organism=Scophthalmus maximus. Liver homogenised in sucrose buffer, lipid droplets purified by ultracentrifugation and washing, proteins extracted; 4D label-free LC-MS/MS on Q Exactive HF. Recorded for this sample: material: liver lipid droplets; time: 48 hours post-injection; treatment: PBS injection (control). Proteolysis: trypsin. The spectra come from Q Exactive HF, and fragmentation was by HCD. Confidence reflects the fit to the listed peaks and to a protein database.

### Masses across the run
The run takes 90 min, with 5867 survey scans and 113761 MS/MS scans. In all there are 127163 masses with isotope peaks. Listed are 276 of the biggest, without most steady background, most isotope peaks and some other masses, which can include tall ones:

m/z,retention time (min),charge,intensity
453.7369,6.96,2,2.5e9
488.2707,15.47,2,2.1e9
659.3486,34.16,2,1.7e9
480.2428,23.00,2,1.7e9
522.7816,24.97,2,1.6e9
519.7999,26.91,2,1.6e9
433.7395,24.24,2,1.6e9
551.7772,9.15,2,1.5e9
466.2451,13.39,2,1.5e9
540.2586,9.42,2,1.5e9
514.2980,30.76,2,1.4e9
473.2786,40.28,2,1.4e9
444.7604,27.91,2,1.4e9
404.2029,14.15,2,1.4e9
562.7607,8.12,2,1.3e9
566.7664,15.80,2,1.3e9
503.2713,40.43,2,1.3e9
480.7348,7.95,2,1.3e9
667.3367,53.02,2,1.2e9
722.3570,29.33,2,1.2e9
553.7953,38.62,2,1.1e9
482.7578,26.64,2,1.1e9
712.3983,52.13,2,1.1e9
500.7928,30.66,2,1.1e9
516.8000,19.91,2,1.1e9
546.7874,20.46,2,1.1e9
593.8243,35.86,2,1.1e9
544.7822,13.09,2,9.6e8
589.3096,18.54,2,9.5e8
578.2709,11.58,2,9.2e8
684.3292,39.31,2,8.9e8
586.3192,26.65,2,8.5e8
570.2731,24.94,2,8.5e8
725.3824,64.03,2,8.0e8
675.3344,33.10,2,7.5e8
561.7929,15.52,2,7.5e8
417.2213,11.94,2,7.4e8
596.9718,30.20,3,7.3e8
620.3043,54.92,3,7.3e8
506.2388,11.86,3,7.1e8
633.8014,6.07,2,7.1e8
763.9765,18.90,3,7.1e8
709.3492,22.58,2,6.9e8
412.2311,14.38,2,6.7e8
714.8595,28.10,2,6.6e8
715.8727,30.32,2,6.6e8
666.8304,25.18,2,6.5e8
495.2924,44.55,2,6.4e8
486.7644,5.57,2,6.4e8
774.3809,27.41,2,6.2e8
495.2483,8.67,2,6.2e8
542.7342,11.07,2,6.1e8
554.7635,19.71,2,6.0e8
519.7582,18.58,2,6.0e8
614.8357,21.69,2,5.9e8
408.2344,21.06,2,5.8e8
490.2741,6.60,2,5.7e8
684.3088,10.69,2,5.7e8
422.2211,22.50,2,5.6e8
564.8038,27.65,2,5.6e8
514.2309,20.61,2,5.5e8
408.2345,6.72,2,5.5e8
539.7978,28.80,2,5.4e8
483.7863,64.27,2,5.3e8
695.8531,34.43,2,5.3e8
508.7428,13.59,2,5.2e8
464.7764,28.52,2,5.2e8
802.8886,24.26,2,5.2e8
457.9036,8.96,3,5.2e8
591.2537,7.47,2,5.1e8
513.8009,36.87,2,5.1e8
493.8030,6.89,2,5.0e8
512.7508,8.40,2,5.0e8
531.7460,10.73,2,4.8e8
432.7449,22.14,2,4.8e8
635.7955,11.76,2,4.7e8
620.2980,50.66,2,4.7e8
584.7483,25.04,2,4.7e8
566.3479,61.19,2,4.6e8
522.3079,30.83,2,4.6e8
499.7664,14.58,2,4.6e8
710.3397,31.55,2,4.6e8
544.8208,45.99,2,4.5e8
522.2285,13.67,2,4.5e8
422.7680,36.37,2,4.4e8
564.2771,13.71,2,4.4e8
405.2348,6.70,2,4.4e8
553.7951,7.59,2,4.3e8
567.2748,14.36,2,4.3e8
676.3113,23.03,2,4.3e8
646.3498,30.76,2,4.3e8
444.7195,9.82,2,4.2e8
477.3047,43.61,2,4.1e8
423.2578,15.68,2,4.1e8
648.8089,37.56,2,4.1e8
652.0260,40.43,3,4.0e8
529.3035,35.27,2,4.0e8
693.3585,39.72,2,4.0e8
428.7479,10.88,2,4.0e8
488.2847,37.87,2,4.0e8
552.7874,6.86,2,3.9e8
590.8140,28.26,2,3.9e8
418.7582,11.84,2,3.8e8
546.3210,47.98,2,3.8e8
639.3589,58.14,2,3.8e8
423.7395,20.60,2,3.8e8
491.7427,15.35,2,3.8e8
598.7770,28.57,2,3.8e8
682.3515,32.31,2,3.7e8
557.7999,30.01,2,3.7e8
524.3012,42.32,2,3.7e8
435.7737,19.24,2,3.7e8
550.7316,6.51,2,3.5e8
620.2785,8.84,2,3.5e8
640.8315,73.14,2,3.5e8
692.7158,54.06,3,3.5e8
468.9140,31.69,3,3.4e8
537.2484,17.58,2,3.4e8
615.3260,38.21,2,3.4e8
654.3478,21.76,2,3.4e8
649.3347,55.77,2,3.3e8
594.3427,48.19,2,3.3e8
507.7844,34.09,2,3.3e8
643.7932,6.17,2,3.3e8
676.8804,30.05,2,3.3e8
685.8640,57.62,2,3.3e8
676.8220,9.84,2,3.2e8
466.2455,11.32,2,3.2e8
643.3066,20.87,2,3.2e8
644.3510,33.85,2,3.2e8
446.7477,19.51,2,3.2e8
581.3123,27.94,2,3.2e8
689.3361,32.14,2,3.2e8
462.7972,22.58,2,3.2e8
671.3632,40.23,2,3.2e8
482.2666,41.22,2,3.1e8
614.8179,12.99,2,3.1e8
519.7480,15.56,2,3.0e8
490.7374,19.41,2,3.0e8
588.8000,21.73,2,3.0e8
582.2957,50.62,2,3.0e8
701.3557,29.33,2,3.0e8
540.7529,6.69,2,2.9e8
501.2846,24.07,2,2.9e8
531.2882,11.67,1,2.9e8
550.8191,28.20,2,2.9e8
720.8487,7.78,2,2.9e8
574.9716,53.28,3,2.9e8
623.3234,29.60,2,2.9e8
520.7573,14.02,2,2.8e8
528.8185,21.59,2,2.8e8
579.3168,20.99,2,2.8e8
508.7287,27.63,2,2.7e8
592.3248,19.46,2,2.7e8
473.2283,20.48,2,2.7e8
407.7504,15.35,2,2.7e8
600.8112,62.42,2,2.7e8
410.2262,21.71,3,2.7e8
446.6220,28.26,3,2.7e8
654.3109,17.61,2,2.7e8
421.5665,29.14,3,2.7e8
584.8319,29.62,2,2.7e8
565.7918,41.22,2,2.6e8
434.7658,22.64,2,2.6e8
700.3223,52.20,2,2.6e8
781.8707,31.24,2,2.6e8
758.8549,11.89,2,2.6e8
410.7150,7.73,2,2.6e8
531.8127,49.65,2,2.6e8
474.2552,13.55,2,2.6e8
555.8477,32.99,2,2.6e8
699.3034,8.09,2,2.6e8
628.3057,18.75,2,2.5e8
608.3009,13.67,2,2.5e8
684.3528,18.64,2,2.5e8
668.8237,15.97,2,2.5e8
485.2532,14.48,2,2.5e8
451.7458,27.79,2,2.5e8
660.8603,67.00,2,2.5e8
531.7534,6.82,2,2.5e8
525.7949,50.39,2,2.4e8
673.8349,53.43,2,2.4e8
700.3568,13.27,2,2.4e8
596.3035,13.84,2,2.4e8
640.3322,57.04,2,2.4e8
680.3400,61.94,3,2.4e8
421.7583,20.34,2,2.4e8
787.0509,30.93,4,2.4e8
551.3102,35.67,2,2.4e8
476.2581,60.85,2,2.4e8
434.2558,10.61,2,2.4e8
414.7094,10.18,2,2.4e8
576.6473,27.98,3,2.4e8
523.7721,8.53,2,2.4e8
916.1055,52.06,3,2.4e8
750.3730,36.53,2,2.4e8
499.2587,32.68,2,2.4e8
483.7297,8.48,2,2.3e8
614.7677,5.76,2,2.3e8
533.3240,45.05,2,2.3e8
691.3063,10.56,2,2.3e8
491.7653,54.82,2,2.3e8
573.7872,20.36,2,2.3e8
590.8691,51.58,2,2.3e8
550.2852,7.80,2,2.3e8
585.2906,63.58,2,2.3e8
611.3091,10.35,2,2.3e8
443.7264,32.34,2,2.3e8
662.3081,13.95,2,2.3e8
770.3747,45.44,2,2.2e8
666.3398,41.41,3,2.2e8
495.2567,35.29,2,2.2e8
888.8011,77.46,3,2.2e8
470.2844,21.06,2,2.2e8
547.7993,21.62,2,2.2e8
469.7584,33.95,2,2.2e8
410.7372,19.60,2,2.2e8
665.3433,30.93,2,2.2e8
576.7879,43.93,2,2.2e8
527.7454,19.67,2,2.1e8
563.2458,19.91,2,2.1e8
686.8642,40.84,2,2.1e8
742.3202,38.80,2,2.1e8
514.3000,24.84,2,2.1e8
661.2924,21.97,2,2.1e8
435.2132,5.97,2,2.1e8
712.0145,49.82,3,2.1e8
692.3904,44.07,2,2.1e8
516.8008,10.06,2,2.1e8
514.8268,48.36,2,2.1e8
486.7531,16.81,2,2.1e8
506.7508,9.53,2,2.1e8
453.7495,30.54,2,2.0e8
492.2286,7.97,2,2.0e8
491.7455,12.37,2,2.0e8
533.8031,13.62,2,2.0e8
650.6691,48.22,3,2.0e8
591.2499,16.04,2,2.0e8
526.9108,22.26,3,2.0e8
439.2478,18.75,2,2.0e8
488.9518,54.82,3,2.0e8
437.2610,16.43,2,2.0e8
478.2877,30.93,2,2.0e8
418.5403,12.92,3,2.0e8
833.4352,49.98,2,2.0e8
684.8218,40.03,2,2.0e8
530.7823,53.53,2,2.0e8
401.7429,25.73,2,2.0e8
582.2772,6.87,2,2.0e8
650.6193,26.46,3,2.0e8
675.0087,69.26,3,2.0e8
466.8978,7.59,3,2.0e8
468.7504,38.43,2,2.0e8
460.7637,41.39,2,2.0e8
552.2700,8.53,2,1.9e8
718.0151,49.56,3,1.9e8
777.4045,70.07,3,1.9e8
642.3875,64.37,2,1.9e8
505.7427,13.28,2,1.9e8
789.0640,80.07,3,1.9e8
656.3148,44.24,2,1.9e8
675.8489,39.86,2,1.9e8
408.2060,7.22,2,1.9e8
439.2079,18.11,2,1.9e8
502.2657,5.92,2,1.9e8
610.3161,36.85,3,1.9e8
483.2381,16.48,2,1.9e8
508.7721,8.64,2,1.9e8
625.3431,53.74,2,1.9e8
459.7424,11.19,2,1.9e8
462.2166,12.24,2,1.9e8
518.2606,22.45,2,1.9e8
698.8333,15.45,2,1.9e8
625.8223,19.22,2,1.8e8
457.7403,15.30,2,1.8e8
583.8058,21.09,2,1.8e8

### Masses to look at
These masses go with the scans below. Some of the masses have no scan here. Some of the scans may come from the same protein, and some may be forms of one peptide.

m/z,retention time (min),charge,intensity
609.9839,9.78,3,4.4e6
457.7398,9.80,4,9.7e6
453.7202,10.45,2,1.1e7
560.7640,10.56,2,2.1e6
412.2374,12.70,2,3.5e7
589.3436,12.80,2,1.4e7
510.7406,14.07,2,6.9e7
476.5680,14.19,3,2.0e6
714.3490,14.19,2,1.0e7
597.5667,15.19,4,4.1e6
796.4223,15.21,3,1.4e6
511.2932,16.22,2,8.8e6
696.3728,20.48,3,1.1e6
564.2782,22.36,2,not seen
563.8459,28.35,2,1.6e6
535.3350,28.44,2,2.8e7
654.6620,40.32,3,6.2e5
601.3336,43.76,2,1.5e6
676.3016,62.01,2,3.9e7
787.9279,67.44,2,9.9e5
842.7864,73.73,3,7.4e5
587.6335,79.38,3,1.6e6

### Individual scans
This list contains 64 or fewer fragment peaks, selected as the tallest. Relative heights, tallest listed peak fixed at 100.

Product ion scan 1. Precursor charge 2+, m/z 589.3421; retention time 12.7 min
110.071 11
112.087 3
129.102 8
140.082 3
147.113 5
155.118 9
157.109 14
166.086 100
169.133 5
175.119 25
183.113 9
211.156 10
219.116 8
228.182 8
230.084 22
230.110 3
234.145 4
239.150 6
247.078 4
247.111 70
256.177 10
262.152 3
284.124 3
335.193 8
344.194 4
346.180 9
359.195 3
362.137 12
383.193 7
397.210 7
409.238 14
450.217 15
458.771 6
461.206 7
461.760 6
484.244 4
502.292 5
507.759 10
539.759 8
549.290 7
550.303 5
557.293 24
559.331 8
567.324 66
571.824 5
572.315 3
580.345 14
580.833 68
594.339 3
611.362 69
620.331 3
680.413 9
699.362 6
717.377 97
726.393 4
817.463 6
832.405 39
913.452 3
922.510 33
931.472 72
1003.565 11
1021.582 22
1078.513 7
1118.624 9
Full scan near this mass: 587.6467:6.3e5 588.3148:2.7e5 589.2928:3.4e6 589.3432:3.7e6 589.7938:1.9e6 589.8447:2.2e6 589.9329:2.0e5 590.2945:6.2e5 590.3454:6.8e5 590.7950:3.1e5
Peak annotations:
110.07,imm(H)
112.09,imm(R-NH3)
157.11,y1-H2O
175.12,y1
228.18,a2
239.15,b2-NH3
256.18,b2
262.15,y2
344.19,y3-NH3
409.24,b7²⁺
458.77,b8²⁺
461.76,y8²⁺
502.29,b9²⁺
550.30,b5-NH3
567.32,b5
580.35,precursor-H2O²⁺
580.83,precursor-NH3²⁺
594.34,y5-NH3
611.36,y5
680.41,b6
726.39,y6
817.46,b7
922.51,y8
1003.57,b9
1021.58,y9
Rank 1: RVPVDIHVSR
Match probability: 0.99
Runners-up: n/a
Source protein: Signal peptidase complex subunit 3 (spcs3, A0A8D3AW07)
Likely interfering peptide: VM(ox)VDPAVDTSK, 2+, precursor 589.30. Ions: y1 147.11, y2 234.15, b2 247.11, y3 335.19, b3 346.18, y4 450.22, b4 461.21, y5 549.29, y7 717.38, y8 832.41, y9 931.47, y10 1078.51

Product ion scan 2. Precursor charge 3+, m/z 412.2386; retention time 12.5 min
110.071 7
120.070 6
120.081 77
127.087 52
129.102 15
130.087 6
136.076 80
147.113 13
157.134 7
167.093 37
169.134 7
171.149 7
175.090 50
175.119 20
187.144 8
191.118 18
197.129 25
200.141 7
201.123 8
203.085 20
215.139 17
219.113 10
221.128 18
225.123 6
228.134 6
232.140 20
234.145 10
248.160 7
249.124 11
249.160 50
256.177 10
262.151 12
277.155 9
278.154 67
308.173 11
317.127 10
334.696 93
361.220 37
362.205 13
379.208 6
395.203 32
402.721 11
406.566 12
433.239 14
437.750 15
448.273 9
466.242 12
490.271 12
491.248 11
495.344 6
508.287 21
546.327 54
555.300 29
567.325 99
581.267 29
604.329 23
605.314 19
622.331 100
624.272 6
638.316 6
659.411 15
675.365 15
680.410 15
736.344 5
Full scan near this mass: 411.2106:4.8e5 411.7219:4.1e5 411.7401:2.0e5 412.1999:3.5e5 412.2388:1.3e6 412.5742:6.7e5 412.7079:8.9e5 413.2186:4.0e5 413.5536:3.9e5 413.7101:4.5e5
Against scan 1, the neutral mass is about 57.02 Da heavier. Recurring here: that scan's b2, b5, b6, y1 and y2. Shifted by that mass, divided by the ion's charge: scan 1's b7²⁺ to 437.75, y8²⁺ to 490.27.
Peak annotations:
110.07,imm(H)
120.08,b2-NH3²⁺
175.12,y1
256.18,b2
262.15,y2
278.15,y4²⁺
334.70,y5²⁺
361.22,y3
406.57,precursor-NH3³⁺
437.75,b7²⁺
490.27,y8²⁺
555.30,y4
567.33,b5
680.41,b6
Rank 1: RVPVDIH(cam)VSR
Match probability: 0.90
Runners-up: n/a
Source protein: Signal peptidase complex subunit 3 (spcs3, A0A8D3AW07)

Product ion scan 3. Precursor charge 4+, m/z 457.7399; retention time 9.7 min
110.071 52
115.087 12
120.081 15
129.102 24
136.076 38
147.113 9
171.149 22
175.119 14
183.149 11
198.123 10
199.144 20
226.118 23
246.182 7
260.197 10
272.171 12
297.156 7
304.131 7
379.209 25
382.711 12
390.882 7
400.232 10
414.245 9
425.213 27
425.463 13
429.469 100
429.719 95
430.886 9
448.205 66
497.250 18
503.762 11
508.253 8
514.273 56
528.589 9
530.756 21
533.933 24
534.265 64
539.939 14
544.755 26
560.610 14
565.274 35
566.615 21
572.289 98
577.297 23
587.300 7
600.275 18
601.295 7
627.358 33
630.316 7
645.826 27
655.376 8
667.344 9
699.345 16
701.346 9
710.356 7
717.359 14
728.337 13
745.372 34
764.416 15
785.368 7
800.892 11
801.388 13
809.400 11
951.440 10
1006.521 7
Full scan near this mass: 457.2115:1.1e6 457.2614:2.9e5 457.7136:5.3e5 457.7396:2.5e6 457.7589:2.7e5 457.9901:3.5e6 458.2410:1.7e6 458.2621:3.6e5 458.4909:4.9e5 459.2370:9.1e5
Peak annotations:
110.07,imm(H)
120.08,imm(F)
175.12,y1
183.15,a2
272.17,y2
297.16,internal-PQA
382.71,y6²⁺
400.23,y3
425.21,internal-PQAQ
429.47,y14⁴⁺
429.72,y14⁴⁺ 13C
430.89,y10³⁺
497.25,y12³⁺
503.76,y8²⁺
514.27,y4
539.94,y13³⁺
572.29,y14³⁺
577.30,y9²⁺
601.30,b10²⁺
627.36,y5
645.83,y10²⁺
701.35,y11-NH3²⁺
745.37,y12²⁺
764.42,y6
800.89,y13-NH3²⁺
801.39,y13-NH3²⁺ 13C
809.40,y13²⁺
1006.52,y8
Rank 1: LPQAQHFNQHINQPR
Match probability: 0.99
Runners-up: n/a
Source protein: Death-associated protein (DAP, A0A2U9CW29)
Likely interfering peptide: QGYGEGFR, 2+, precursor 457.21. Ions: y3 379.21, y4 508.25, y5 565.27, y6 728.34

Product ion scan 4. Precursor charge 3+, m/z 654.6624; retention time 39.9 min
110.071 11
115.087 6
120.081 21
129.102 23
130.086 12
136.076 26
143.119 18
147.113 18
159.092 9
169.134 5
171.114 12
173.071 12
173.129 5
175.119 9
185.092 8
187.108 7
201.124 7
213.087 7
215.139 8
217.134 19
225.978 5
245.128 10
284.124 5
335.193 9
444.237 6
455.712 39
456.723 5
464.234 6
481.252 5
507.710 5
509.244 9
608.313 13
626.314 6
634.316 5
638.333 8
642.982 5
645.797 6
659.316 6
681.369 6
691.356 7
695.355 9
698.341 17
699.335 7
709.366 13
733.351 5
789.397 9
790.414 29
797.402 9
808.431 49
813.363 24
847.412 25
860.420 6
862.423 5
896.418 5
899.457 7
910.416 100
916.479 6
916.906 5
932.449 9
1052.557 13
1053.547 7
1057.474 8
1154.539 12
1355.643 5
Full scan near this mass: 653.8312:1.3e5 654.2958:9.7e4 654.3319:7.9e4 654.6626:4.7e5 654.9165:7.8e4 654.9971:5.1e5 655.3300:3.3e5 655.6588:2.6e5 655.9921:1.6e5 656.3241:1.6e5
Peak annotations:
110.07,imm(H)
120.08,imm(F)
129.10,y1-H2O
130.09,y1-NH3
136.08,imm(Y)
143.12,a2
147.11,y1
159.09,y3-H2O²⁺
171.11,b2
173.13,internal-SL-CO
185.09,internal-PD-CO
187.11,internal-VS
201.12,internal-SL
213.09,internal-PD
217.13,internal-PF-CO
245.13,internal-PF
284.12,internal-PDA
335.19,y3
444.24,b10-H2O²⁺
455.71,y8²⁺
464.23,y4
481.25,a6
509.24,b6
608.31,b7
634.32,y11²⁺
695.36,b8
698.34,y6
790.41,b9-H2O
808.43,b9
813.36,y7
896.42,y17²⁺
910.42,y8
1052.56,b11
1057.47,y9
1154.54,y10
Rank 1: VAGSGHVSLPFPDAYESTK
Match probability: 0.99
Runners-up: n/a
Source protein: Signal peptidase complex subunit 3 (spcs3, A0A8D3AW07)

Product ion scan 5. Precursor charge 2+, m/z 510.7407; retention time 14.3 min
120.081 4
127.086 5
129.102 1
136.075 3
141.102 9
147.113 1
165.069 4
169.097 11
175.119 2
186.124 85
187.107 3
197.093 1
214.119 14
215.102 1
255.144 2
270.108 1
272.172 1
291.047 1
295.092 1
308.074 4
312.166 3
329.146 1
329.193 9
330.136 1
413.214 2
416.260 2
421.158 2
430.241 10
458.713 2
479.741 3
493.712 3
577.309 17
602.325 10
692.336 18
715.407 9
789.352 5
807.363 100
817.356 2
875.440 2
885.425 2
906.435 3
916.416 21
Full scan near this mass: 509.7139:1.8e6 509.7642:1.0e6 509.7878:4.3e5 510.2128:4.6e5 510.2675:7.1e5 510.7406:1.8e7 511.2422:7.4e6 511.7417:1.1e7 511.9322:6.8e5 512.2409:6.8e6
Peak annotations:
120.08,imm(F)
175.12,y1
186.12,a2
187.11,internal-VD-CO
197.09,b2-NH3
214.12,b2
215.10,internal-VD
255.14,y2-NH3
272.17,y2
312.17,y3-NH3
329.15,b3
329.19,y3
413.21,y4-NH3
430.24,y4
577.31,y5
692.34,y6
789.35,y7-H2O
807.36,y7
906.44,y8
Rank 1: NVDDFTGPR
Match probability: 0.99
Runners-up: n/a
Source protein: Signal peptidase complex subunit 3 (spcs3, A0A8D3AW07)

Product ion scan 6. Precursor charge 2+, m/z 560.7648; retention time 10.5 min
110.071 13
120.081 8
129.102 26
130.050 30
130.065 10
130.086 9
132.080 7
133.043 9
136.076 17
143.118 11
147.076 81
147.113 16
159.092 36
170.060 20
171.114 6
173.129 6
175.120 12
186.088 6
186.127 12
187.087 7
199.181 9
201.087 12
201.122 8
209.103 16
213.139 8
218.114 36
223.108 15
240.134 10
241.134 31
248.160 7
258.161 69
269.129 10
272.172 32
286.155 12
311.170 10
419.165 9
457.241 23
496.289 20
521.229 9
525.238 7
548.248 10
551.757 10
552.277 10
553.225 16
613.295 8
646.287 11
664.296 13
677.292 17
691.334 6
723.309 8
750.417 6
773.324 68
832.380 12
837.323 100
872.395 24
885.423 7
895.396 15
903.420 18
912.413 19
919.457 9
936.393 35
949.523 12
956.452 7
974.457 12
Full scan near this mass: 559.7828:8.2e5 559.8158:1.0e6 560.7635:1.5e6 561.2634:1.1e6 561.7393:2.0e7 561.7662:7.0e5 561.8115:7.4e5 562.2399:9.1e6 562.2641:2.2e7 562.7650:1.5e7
Peak annotations:
120.08,imm(F)
130.05,y1-NH3
147.08,y1
201.09,y2-NH3
218.11,y2
240.13,internal-PAA
311.17,internal-PAAA
457.24,y5
551.76,precursor-H2O²⁺
646.29,b6-H2O
664.30,b6
832.38,b8
903.42,b9
956.45,b10-H2O
974.46,b10
Rank 1: GDKDFTPAAAQ
Match probability: 0.65
Runners-up: n/a
Source protein: Death-associated protein (DAP, A0A2U9CW29), if the peptide is right

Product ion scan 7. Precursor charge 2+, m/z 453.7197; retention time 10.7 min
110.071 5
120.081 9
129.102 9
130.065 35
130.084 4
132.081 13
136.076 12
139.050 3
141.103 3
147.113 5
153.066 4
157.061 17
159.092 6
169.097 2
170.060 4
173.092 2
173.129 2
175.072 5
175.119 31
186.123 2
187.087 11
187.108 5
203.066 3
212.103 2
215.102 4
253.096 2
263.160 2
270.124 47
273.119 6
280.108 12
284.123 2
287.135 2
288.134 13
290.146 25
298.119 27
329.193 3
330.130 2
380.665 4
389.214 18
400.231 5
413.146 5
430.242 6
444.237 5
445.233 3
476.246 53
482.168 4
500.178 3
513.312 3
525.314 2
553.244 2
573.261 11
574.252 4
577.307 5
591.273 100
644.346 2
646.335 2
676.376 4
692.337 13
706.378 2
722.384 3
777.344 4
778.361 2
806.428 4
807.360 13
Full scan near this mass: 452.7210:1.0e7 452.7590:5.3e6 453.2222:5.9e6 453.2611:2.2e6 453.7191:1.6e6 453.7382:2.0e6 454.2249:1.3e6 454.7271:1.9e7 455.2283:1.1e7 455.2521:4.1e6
Compared with scan 5, the neutral mass is about 114.04 Da lighter. Recurring here: that scan's y1, y3, y4, y5, y6 and y7. Shifted by that mass: scan 5's b3 to 215.10 (b2 here).
Peak annotations:
120.08,imm(F)
175.12,y1
187.11,a2
215.10,b2
329.19,y3
330.13,b3
430.24,y4
577.31,y5
692.34,y6
807.36,y7
Rank 1: VDDFTGPR
Match probability: 0.90
Runners-up: n/a
Source protein: Signal peptidase complex subunit 3 (spcs3, A0A8D3AW07)

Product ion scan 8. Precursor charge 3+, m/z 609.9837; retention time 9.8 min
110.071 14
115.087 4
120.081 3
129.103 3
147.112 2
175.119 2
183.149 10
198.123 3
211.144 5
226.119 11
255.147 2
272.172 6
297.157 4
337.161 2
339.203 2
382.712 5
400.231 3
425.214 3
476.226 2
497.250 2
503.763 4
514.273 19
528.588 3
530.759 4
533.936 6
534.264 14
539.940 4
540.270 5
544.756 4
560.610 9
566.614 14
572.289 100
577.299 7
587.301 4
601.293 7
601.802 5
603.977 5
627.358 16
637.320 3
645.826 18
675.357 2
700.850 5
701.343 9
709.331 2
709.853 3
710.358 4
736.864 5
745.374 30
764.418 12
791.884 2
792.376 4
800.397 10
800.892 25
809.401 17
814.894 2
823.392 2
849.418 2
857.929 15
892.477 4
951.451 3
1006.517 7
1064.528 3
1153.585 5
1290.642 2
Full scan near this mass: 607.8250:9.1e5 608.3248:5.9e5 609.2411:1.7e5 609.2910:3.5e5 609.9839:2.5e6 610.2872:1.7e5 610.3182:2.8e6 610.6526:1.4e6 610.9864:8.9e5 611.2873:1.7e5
The same neutral mass as scan 3, at another charge and at about the same time. Recurring here: scan 3's y8, y8²⁺, y9²⁺, y10²⁺, y12²⁺, y13²⁺, y13³⁺ and y14³⁺.
Peak annotations:
110.07,imm(H)
120.08,imm(F)
175.12,y1
183.15,a2
198.12,internal-PQ-CO
211.14,b2
226.12,internal-PQ
255.15,y2-NH3
272.17,y2
297.16,internal-PQA
337.16,internal-AQH
339.20,b3
382.71,y6²⁺
400.23,y3
425.21,internal-PQAQ
497.25,y4-NH3
503.76,y8²⁺
514.27,y4
539.94,y13³⁺
540.27,y13³⁺ 13C
572.29,y14³⁺
577.30,y9²⁺
601.29,b10²⁺
603.98,precursor-H2O³⁺
627.36,y5
645.83,y10²⁺
675.36,b6
701.34,y11-NH3²⁺
709.85,y11²⁺
710.36,y11²⁺ 13C
736.86,y12-NH3²⁺
745.37,y12²⁺
764.42,y6
800.89,y13-NH3²⁺
809.40,y13²⁺
849.42,y14-NH3²⁺
857.93,y14²⁺
892.48,y7
1006.52,y8
1064.53,b9
1153.59,y9
1290.64,y10
Rank 1: LPQAQHFNQHINQPR
Match probability: 0.99
Runners-up: n/a
Source protein: Death-associated protein (DAP, A0A2U9CW29)

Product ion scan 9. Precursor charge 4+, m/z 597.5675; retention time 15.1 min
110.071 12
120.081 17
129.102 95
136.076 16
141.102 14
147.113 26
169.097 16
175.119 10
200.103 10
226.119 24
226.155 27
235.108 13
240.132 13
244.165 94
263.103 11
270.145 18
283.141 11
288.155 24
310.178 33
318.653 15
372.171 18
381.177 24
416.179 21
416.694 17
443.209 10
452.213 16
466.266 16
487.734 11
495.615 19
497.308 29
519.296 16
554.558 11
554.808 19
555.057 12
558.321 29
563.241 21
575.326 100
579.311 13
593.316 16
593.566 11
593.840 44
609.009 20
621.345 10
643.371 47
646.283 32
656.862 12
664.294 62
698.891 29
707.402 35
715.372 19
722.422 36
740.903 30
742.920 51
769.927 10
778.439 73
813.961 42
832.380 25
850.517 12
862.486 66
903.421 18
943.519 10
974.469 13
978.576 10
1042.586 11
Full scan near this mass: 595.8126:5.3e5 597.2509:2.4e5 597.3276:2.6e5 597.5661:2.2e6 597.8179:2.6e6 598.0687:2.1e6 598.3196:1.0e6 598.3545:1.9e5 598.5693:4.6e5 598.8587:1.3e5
Peak annotations:
110.07,imm(H)
120.08,imm(F)
129.10,y1-H2O
141.10,internal-PA-CO
147.11,y1
169.10,internal-PA
200.10,internal-AQ
226.12,internal-PQ
226.16,y2-H2O
235.11,internal-DF-CO
240.13,internal-PAA
244.17,y2
263.10,internal-DF
270.15,internal-TPA
283.14,b3-H2O
372.17,b7-H2O²⁺
381.18,b7²⁺
416.18,b4
416.69,b8²⁺
443.21,b9-H2O²⁺
452.21,b9²⁺
487.73,b10²⁺
495.62,y14³⁺
497.31,y5
519.30,y15³⁺
554.56,y21⁴⁺
554.81,y21⁴⁺ 13C
555.06,y21⁴⁺ 13C2
558.32,y10²⁺
563.24,b5
575.33,y17³⁺
593.32,precursor-NH3⁴⁺
593.57,precursor-NH3⁴⁺ 13C
593.84,y11²⁺
609.01,y18³⁺
643.37,y12²⁺
646.28,b6-H2O
664.29,b6
698.89,y13-NH3²⁺
707.40,y13²⁺
715.37,b21³⁺
722.42,y7
742.92,y14²⁺
769.93,y15-NH3²⁺
778.44,y15²⁺
813.96,y16²⁺
832.38,b8
850.52,y8
862.49,y17²⁺
903.42,b9
974.47,b10
978.58,y9
Rank 1: GDKDFTPAAAQVAHQKPQPGVPK
Match probability: 0.99
Runners-up: n/a
Source protein: Death-associated protein (DAP, A0A2U9CW29)

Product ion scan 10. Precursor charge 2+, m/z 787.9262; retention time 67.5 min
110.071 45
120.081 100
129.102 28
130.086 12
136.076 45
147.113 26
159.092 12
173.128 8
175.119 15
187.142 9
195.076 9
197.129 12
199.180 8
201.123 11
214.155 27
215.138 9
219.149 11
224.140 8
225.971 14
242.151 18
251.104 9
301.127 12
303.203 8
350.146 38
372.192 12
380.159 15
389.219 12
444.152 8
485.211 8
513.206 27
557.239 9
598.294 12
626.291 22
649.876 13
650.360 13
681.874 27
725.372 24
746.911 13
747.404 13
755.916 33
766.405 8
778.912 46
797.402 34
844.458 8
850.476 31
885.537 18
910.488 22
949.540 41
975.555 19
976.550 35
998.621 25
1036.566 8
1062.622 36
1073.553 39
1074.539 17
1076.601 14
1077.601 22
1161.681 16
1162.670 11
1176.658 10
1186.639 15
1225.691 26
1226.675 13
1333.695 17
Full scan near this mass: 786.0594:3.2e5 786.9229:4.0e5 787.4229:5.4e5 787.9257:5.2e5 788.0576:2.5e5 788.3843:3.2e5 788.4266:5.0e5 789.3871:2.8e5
Peak annotations:
120.08,imm(F)
129.10,y1-H2O
130.09,y1-NH3
136.08,imm(Y)
147.11,y1
214.16,a2
224.14,b2-H2O
242.15,b2
372.19,b3-NH3
389.22,b3
778.91,precursor-H2O²⁺
797.40,y7
910.49,y8
1073.55,y9
1186.64,y10
1333.70,y11
Rank 1: QLFLYLSAEYVTK
Match probability: 0.99
Runners-up: n/a
Source protein: Signal peptidase complex subunit 3 (spcs3, A0A8D3AW07)

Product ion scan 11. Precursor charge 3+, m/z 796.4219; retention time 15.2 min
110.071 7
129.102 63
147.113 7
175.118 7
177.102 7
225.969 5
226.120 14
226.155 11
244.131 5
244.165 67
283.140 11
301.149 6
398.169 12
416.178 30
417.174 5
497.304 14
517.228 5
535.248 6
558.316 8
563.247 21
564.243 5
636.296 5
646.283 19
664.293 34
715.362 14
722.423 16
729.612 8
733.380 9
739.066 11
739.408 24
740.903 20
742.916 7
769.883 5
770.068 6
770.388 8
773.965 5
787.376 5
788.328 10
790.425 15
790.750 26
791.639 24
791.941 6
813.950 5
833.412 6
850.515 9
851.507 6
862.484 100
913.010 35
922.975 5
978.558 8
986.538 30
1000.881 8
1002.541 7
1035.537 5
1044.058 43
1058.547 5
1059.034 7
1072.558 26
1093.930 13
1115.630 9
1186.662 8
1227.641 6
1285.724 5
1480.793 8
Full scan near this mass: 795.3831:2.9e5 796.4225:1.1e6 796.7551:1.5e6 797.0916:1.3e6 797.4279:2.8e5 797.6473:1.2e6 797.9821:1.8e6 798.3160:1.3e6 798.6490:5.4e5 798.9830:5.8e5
The same neutral mass as scan 9, in a different charge state and at about the same time. Recurring here: scan 9's y5, y7, y8, y9, y10²⁺, y14²⁺, y16²⁺ and y17²⁺.
Peak annotations:
110.07,imm(H)
129.10,y1-H2O
147.11,y1
226.12,internal-PQ
226.16,y2-H2O
244.13,internal-DK
244.17,y2
283.14,b3-H2O
301.15,b3
398.17,b4-H2O
416.18,b4
497.30,y5
535.25,a5
558.32,y10²⁺
563.25,b5
636.30,a6
646.28,b6-H2O
664.29,b6
722.42,y7
739.07,y21³⁺
742.92,y14²⁺
790.43,precursor-H2O³⁺
790.75,precursor-NH3³⁺
813.95,y16²⁺
833.41,b16²⁺
850.52,y8
862.48,y17²⁺
913.01,y18²⁺
978.56,y9
986.54,y19²⁺
1035.54,y20-NH3²⁺
1044.06,y20²⁺
1072.56,b21²⁺
1115.63,y10
1186.66,y11
1285.72,y12
Rank 1: GDKDFTPAAAQVAHQKPQPGVPK
Match probability: 0.99
Runners-up: n/a
Source protein: Death-associated protein (DAP, A0A2U9CW29)

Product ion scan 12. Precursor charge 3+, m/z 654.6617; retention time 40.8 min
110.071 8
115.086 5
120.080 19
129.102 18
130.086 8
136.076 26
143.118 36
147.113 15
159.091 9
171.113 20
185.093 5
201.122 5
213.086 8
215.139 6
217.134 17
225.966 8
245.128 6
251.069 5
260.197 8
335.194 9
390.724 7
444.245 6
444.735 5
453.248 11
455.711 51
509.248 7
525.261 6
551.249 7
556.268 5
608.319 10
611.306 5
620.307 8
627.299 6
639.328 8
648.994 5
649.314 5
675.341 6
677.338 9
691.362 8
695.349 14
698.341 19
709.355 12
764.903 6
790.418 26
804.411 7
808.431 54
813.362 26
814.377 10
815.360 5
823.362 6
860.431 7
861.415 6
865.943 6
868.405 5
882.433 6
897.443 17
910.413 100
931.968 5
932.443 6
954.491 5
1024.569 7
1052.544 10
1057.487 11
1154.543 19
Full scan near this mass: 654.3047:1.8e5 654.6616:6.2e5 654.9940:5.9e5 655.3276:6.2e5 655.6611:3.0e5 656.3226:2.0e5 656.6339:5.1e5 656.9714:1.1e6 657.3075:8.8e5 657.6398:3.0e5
Same precursor as scan 4. The peaks in common include scan 4's y1, y3, y6, y7, y8, y8²⁺, y9 and y10.
Peak annotations:
110.07,imm(H)
120.08,imm(F)
129.10,y1-H2O
130.09,y1-NH3
136.08,imm(Y)
143.12,a2
147.11,y1
159.09,y3-H2O²⁺
171.11,b2
185.09,internal-PD-CO
201.12,internal-SL
213.09,internal-PD
217.13,internal-PF-CO
245.13,internal-PF
335.19,y3
444.25,b10-H2O²⁺
453.25,b10²⁺
455.71,y8²⁺
509.25,b6
608.32,b7
627.30,y5
648.99,precursor-NH3³⁺
677.34,b8-H2O
695.35,b8
698.34,y6
790.42,b9-H2O
808.43,b9
813.36,y7
910.41,y8
931.97,y18²⁺
1052.54,b11
1057.49,y9
1154.54,y10
Rank 1: VAGSGHVSLPFPDAYESTK
Match probability: 0.99
Runners-up: n/a
Source protein: Signal peptidase complex subunit 3 (spcs3, A0A8D3AW07)

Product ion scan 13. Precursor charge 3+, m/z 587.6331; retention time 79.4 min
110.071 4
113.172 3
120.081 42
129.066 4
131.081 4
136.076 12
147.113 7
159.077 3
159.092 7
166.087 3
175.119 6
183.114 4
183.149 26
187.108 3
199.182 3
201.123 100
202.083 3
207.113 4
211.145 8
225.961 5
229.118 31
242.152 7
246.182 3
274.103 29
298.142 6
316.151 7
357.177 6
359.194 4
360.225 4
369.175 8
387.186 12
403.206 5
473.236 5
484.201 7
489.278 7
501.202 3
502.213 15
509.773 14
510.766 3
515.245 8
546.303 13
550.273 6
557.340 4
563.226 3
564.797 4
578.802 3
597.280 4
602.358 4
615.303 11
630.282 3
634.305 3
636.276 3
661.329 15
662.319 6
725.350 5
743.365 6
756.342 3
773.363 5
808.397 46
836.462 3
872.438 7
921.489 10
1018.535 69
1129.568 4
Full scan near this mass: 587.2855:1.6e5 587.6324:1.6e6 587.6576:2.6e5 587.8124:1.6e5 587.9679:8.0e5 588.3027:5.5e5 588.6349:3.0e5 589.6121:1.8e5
Peak annotations:
120.08,imm(F)
131.08,internal-SA-CO
147.11,y1
159.08,internal-SA
159.09,imm(W)
183.15,internal-PI-CO
201.12,a2
211.15,internal-PI
229.12,b2
242.15,internal-LQ
246.18,y2
274.10,internal-SAD
298.14,b3-H2O
316.15,b3
357.18,internal-DLQ
359.19,a4
360.23,y3
369.18,b4-H2O
387.19,b4
484.20,b5-H2O
502.21,b5
509.77,y8²⁺
546.30,y4
563.23,internal-FDWN
564.80,y9-H2O²⁺
597.28,b6-H2O
615.30,b6
661.33,y5
725.35,b7-H2O
743.37,b7
773.36,internal-PIFDWN
808.40,y6
921.49,y7
1018.54,y8
1129.57,y9-NH3
Rank 1: DLSADLQPIFDWNVK
Match probability: 0.99
Runners-up: n/a
Source protein: Signal peptidase complex subunit 3 (spcs3, A0A8D3AW07)

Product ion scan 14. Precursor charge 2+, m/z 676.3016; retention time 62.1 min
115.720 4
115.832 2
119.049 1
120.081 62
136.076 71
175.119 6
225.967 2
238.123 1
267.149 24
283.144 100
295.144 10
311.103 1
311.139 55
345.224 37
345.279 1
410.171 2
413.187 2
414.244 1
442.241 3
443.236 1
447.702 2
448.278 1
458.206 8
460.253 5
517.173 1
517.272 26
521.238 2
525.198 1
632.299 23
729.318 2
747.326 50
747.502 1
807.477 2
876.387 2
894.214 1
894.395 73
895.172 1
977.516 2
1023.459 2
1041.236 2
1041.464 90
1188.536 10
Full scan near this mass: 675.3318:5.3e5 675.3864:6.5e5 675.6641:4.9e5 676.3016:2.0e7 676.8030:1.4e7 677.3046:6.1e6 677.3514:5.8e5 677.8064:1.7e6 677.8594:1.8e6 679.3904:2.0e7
Peak annotations:
120.08,imm(F)
136.08,imm(Y)
175.12,y1
267.15,internal-FF-CO
283.14,a2
295.14,internal-FF
311.14,b2
345.22,y3
410.17,internal-FFD
442.24,y4-H2O
447.70,y8²⁺
458.21,b3
460.25,y4
517.27,y5
521.24,y9²⁺
525.20,internal-FFDD
632.30,y6
729.32,y7-H2O
747.33,y7
876.39,y8-H2O
894.40,y8
1023.46,y9-H2O
1041.46,y9
1188.54,y10
Rank 1: YFFFDDGN(deam)GLR
Match probability: 0.99
Runners-up: n/a
Source protein: a variant or close relative of Signal peptidase complex subunit 3 (spcs3, A0A8D3AW07)

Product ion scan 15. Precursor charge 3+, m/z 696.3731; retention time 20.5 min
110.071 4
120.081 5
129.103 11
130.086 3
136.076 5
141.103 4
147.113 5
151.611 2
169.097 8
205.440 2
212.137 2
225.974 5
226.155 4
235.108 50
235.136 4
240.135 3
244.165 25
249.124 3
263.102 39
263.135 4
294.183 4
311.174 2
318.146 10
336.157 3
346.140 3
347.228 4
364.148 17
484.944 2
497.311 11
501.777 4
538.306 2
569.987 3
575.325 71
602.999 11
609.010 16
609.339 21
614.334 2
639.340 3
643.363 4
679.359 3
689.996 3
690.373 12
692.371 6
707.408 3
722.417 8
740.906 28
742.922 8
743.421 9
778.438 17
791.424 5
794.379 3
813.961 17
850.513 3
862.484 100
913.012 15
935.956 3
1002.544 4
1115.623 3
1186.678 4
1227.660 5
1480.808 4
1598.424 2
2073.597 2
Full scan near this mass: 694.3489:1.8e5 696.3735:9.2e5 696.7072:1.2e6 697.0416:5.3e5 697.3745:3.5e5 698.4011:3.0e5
Against scan 9, the neutral mass is about 300.14 Da lighter. Recurring here: scan 9's y12²⁺, y13²⁺, y14²⁺, y15²⁺, y16²⁺, y17²⁺, y17³⁺ and y18³⁺. Moved by the same mass: that scan's b5 to 263.10 (b2 here), b6 to 364.15 (b3 here).
Peak annotations:
110.07,imm(H)
120.08,imm(F)
129.10,y1-H2O
130.09,y1-NH3
141.10,internal-PA-CO
147.11,y1
169.10,internal-PA
226.16,y2-H2O
235.11,a2
240.14,internal-PAA
244.17,y2
249.12,internal-FT
263.10,b2
311.17,internal-PAAA
336.16,a3
346.14,b3-H2O
364.15,b3
497.31,y5
575.33,y17³⁺
609.01,y18³⁺
609.34,y18³⁺ 13C
643.36,y12²⁺
690.37,precursor-H2O³⁺
707.41,y13²⁺
722.42,y7
742.92,y14²⁺
743.42,y14²⁺ 13C
778.44,y15²⁺
813.96,y16²⁺
850.51,y8
862.48,y17²⁺
913.01,y18²⁺
1115.62,y10
1186.68,y11
Rank 1: DFTPAAAQVAHQKPQPGVPK
Match probability: 0.99
Runners-up: n/a
Source protein: Death-associated protein (DAP, A0A2U9CW29)

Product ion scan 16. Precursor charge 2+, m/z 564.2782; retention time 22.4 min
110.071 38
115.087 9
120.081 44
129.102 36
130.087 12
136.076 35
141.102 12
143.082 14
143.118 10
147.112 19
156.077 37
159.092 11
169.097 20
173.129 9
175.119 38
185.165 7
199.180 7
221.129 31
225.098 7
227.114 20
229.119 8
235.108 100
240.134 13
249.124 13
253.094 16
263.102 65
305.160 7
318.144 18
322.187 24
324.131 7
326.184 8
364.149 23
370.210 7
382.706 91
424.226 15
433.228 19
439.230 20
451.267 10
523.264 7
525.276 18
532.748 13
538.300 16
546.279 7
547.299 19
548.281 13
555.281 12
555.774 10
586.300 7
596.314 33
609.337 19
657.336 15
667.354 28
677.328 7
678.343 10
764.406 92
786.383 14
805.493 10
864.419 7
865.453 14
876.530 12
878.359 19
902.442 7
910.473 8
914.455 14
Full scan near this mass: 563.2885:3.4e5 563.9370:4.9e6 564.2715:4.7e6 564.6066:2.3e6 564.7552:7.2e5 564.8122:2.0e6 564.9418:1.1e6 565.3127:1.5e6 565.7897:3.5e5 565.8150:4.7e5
Compared with scan 15, the neutral mass is about 959.56 Da lighter. Shared peaks include that scan's b2 and b3. Shifted by that mass, divided by the ion's charge: that scan's y17²⁺ to 382.71 (y8²⁺ here), y18²⁺ to 433.23 (y9²⁺ here).
Peak annotations:
110.07,imm(H)
115.09,internal-AA-CO
120.08,imm(F)
141.10,internal-PA-CO
143.08,internal-AA
156.08,y1
169.10,internal-PA
221.13,internal-FT-CO
227.11,y2
235.11,a2
240.13,internal-PAA
249.12,internal-FT
263.10,b2
326.18,y3
364.15,b3
370.21,internal-AAQV
382.71,y8²⁺
424.23,y9-H2O²⁺
433.23,y9²⁺
439.23,internal-PAAAQ
525.28,y5
538.30,internal-PAAAQV
596.31,y6
667.35,y7
764.41,y8
865.45,y9
Rank 1: DFTPAAAQVAH
Match probability: 0.99
Runners-up: n/a
Source protein: Death-associated protein (DAP, A0A2U9CW29)

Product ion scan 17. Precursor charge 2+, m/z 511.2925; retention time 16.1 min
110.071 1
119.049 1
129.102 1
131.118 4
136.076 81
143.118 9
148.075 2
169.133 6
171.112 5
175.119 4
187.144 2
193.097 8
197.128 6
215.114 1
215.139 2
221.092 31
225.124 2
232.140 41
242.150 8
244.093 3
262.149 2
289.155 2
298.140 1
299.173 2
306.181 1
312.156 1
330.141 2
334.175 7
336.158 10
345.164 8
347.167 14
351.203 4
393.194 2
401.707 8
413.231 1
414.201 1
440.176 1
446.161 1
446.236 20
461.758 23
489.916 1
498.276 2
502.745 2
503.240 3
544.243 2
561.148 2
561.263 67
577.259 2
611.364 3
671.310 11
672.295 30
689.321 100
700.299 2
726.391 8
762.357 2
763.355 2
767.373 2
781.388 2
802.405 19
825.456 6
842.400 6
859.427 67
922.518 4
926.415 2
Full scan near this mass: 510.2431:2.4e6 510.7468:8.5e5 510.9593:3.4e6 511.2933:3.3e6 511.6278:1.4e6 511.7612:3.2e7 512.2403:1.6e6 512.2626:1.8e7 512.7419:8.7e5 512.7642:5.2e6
Against scan 1, this peptide measures about 156.10 Da lighter. Recurring here: that scan's y1, y2, y5, y6, y8 and y8²⁺.
Peak annotations:
110.07,imm(H)
169.13,a2
175.12,y1
197.13,b2
262.15,y2
306.18,y5²⁺
413.23,y7²⁺
461.76,y8²⁺
498.28,y4
611.36,y5
726.39,y6
825.46,y7
922.52,y8
Rank 1: VPVDIHVSR
Match probability: 0.90
Runners-up: n/a
Source protein: Signal peptidase complex subunit 3 (spcs3, A0A8D3AW07)
Likely interfering peptide: YGIQDVDGR, 2+, precursor 511.75. Ions: b2 221.09, y2 232.14, b3 334.18, y3 347.17, y4 446.24, y5 561.26, b5 577.26, y6 689.32, y7 802.41, y8 859.43

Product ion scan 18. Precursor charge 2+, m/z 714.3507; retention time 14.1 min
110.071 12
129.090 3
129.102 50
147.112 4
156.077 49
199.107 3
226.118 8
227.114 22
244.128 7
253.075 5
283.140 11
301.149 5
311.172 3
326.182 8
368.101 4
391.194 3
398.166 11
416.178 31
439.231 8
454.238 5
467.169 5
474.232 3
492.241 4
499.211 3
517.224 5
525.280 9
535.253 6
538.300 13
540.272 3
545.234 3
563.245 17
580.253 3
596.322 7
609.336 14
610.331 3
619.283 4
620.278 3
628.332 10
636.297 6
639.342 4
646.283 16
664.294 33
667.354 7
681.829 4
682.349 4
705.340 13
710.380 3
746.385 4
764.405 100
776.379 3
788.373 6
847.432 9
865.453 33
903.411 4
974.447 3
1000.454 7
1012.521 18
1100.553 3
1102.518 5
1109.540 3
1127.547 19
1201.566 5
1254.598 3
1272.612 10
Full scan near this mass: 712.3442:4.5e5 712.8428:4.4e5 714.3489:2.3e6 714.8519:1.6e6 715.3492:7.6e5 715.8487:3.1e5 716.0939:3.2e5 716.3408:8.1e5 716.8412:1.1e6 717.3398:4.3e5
Relative to scan 16, the neutral mass is about 300.14 Da heavier. Shared peaks include scan 16's y1, y2, y3, y5, y6, y7, y8 and y9. Shifted by that mass: scan 16's b2 to 563.25 (b5 here), b3 to 664.29 (b6 here).
Peak annotations:
110.07,imm(H)
156.08,y1
199.11,internal-TP
227.11,y2
244.13,internal-DK
283.14,b3-H2O
301.15,b3
311.17,internal-PAAA
326.18,y3
391.19,internal-KDF
398.17,b4-H2O
416.18,b4
439.23,internal-PAAAQ
454.24,y4
525.28,y5
535.25,a5
538.30,internal-PAAAQV
545.23,b5-H2O
563.25,b5
596.32,y6
628.33,y12²⁺
636.30,a6
646.28,b6-H2O
664.29,b6
667.35,y7
705.34,precursor-H2O²⁺
764.41,y8
847.43,y9-H2O
865.45,y9
903.41,b9
974.45,b10
1012.52,y10
1102.52,b11
1109.54,y11-H2O
1127.55,y11
1201.57,b12
1254.60,b13-H2O
1272.61,b13
Rank 1: GDKDFTPAAAQVAH
Match probability: 0.99
Runners-up: n/a
Source protein: Death-associated protein (DAP, A0A2U9CW29)

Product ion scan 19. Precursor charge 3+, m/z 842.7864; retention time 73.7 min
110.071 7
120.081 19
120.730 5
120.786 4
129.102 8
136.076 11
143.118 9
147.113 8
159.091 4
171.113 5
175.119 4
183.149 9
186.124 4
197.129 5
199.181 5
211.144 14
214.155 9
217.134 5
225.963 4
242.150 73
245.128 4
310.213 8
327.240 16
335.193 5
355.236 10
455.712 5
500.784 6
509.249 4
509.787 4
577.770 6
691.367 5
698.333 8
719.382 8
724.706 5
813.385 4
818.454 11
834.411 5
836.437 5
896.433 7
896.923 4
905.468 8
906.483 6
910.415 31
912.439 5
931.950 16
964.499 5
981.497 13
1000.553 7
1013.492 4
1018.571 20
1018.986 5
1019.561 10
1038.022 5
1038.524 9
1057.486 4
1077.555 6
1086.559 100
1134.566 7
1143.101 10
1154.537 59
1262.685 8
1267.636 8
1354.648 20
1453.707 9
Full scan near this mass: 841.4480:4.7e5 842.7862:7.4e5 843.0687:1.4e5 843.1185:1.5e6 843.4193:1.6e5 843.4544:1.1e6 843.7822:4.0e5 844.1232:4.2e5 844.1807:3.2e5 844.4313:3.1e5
Against scan 4, this peptide measures about 564.37 Da heavier. The peaks in common include that scan's y1, y3, y6, y8, y8²⁺, y9, y10 and y17²⁺.
Peak annotations:
110.07,imm(H)
120.08,imm(F)
129.10,y1-H2O
136.08,imm(Y)
143.12,internal-GI-CO
147.11,y1
159.09,y3-H2O²⁺
171.11,internal-GI
183.15,internal-LP-CO
211.14,internal-LP
214.16,a3
217.13,internal-PF-CO
242.15,b3
245.13,internal-PF
310.21,internal-PLV
327.24,a4
335.19,y3
355.24,b4
455.71,y8²⁺
577.77,y10²⁺
698.33,y6
896.43,y17²⁺
910.42,y8
931.95,y18²⁺
981.50,y19²⁺
1038.02,y20²⁺
1038.52,y20²⁺ 13C
1057.49,y9
1077.56,y21-H2O²⁺
1086.56,y21²⁺
1134.57,y22-NH3²⁺
1143.10,y22²⁺
1154.54,y10
1267.64,y11
1354.65,y12
1453.71,y13
Rank 1: AGILPLVAGSGHVSLPFPDAYESTK
Match probability: 0.90
Runners-up: n/a
Source protein: Signal peptidase complex subunit 3 (spcs3, A0A8D3AW07)

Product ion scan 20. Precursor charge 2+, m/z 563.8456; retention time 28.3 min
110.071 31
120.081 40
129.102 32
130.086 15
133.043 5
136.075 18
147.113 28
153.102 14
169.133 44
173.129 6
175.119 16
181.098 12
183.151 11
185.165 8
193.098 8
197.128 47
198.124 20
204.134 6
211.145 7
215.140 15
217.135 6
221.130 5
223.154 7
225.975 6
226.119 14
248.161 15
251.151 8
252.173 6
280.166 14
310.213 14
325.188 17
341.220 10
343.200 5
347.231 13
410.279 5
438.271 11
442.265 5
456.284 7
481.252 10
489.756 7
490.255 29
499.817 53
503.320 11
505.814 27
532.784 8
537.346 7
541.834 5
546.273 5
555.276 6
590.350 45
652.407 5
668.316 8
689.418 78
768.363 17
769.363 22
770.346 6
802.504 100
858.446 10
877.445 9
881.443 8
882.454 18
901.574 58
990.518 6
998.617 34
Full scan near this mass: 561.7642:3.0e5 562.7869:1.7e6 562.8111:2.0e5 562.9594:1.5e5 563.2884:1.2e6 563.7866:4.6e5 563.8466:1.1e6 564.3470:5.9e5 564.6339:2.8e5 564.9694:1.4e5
Peak annotations:
129.10,y1-H2O
130.09,y1-NH3
147.11,y1
169.13,internal-PV-CO
197.13,internal-PV
198.12,a2
226.12,b2
248.16,y2
310.21,internal-PVI
325.19,b3
343.20,internal-VSGV
347.23,y3
410.28,a4
438.27,b4
499.82,y10²⁺
503.32,y5
537.35,b5
590.35,y6
689.42,y7
802.50,y8
901.57,y9
Rank 1: (cam)-APVIVSGVVTK
Match probability: 0.85
Runners-up: n/a
Source protein: Death-associated protein (DAP, A0A2U9CW29)

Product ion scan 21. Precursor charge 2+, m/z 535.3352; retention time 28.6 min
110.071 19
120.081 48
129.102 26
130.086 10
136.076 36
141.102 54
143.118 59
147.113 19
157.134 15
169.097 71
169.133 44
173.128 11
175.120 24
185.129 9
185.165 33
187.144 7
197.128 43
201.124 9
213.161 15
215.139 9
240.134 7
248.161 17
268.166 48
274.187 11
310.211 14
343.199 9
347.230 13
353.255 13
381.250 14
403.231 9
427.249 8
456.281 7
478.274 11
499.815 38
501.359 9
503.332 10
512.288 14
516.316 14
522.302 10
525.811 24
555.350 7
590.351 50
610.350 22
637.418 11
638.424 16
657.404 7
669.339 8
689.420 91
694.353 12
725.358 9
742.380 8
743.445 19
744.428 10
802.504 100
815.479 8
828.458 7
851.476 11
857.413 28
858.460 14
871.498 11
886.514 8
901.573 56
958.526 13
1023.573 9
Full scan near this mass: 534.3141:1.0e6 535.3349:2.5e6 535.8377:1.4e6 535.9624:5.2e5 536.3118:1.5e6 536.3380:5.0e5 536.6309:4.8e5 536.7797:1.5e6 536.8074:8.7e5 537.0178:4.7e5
Compared with scan 20, the neutral mass is about 57.02 Da lighter. Shared peaks include scan 20's y1, y2, y3, y6, y7, y8, y9 and y10²⁺. Shifted by that mass: scan 20's b2 to 169.10, b3 to 268.17, b4 to 381.25.
Peak annotations:
129.10,y1-H2O
130.09,y1-NH3
141.10,a2
147.11,y1
169.10,b2
169.13,internal-PV-CO
173.13,internal-VT-CO
185.17,internal-VI-CO
197.13,internal-PV
201.12,internal-VT
213.16,internal-VI
248.16,y2
268.17,b3
310.21,internal-PVI
343.20,internal-VSGV
347.23,y3
353.26,a4
381.25,b4
499.82,y10²⁺
590.35,y6
689.42,y7
802.50,y8
901.57,y9
Rank 1: APVIVSGVVTK
Match probability: 0.99
Runners-up: n/a
Source protein: Death-associated protein (DAP, A0A2U9CW29)

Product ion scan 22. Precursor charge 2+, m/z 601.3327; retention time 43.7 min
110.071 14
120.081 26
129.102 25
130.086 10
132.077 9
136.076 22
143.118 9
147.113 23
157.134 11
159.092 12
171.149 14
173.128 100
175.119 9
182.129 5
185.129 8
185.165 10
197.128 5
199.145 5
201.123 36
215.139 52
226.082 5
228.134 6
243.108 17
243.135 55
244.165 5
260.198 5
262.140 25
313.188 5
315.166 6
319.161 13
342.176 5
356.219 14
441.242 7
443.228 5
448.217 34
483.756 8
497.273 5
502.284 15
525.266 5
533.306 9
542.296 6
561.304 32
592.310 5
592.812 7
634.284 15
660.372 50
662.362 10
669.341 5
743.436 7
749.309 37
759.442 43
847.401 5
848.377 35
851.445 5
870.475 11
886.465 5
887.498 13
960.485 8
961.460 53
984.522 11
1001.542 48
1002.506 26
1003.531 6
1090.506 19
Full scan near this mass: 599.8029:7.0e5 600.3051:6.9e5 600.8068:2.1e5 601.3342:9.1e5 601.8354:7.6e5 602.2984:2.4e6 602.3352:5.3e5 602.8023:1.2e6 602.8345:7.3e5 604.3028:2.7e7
Peak annotations:
129.10,y1-H2O
130.09,y1-NH3
147.11,y1
159.09,imm(W)
171.15,internal-VV-CO
173.13,a2
199.15,internal-VV
201.12,b2
228.13,internal-LN
243.11,internal-NQ
262.14,y2
315.17,b3
342.18,internal-NQV
441.24,internal-NQVV
443.23,b4
448.22,y3
525.27,b5-NH3
542.30,b5
561.30,y4
660.37,y5
759.44,y6
870.48,y7-NH3
887.50,y7
984.52,y8-NH3
1001.54,y8
Rank 1: SLNQVVLWDK
Match probability: 0.99
Runners-up: n/a
Source protein: Signal peptidase complex subunit 3 (spcs3, A0A8D3AW07)

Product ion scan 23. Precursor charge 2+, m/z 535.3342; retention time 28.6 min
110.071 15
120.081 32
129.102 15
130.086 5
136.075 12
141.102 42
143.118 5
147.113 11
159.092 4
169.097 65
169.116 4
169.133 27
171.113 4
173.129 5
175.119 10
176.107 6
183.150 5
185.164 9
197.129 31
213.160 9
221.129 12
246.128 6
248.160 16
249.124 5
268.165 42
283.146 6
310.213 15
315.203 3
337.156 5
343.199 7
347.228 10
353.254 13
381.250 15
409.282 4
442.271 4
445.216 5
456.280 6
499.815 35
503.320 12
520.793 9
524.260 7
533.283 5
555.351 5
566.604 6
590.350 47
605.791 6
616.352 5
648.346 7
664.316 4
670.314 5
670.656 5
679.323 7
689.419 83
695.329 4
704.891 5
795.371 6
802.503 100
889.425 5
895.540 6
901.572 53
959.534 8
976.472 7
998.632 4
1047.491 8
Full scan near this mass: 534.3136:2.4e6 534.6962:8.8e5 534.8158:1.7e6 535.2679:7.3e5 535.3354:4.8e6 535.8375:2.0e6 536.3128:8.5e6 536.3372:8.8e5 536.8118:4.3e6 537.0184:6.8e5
Same precursor as scan 21 and at about the same time. The peaks in common include that scan's y1, y2, y3, y6, y7, y8, y9 and y10²⁺.
Peak annotations:
129.10,y1-H2O
130.09,y1-NH3
141.10,a2
147.11,y1
169.10,b2
169.13,internal-PV-CO
185.16,internal-VI-CO
197.13,internal-PV
213.16,internal-VI
248.16,y2
268.17,b3
310.21,internal-PVI
343.20,internal-VSGV
347.23,y3
353.25,a4
381.25,b4
409.28,internal-PVIV
499.82,y10²⁺
503.32,y5
590.35,y6
689.42,y7
802.50,y8
901.57,y9
998.63,y10
Rank 1: APVIVSGVVTK
Match probability: 0.99
Runners-up: n/a
Source protein: Death-associated protein (DAP, A0A2U9CW29)

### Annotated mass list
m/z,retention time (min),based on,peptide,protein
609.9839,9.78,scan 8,LPQAQHFNQHINQPR,DAP
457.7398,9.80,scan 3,LPQAQHFNQHINQPR,DAP
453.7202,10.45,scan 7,VDDFTGPR,spcs3
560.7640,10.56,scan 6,GDKDFTPAAAQ (uncertain),"DAP, if the peptide is right"
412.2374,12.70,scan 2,RVPVDIH(cam)VSR,spcs3
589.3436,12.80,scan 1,RVPVDIHVSR,spcs3
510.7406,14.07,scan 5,NVDDFTGPR,spcs3
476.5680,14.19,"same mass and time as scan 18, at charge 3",GDKDFTPAAAQVAH,DAP
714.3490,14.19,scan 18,GDKDFTPAAAQVAH,DAP
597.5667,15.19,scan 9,GDKDFTPAAAQVAHQKPQPGVPK,DAP
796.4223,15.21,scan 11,GDKDFTPAAAQVAHQKPQPGVPK,DAP
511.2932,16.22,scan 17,VPVDIHVSR,spcs3
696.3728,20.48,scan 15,DFTPAAAQVAHQKPQPGVPK,DAP
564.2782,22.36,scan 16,DFTPAAAQVAH,DAP
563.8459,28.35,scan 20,(cam)-APVIVSGVVTK,DAP
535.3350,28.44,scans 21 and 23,APVIVSGVVTK,DAP
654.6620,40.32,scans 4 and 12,VAGSGHVSLPFPDAYESTK,spcs3
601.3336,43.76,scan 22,SLNQVVLWDK,spcs3
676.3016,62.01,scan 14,YFFFDDGN(deam)GLR,a variant or close relative of spcs3
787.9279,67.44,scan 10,QLFLYLSAEYVTK,spcs3
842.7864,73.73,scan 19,AGILPLVAGSGHVSLPFPDAYESTK,spcs3
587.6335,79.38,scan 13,DLSADLQPIFDWNVK,spcs3

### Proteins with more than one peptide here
- Scans 1, 2, 4, 5, 7, 10, 12, 13, 14, 17, 19 and 22: 10 peptides of Signal peptidase complex subunit 3 (spcs3, A0A8D3AW07) or of its close relatives.
- Scans 3, 8, 9, 11, 15, 16, 18, 20, 21 and 23: 6 peptides of Death-associated protein (DAP, A0A2U9CW29). These scans cover residues 60-108 of its 109 residues. Scan 6 may belong here too.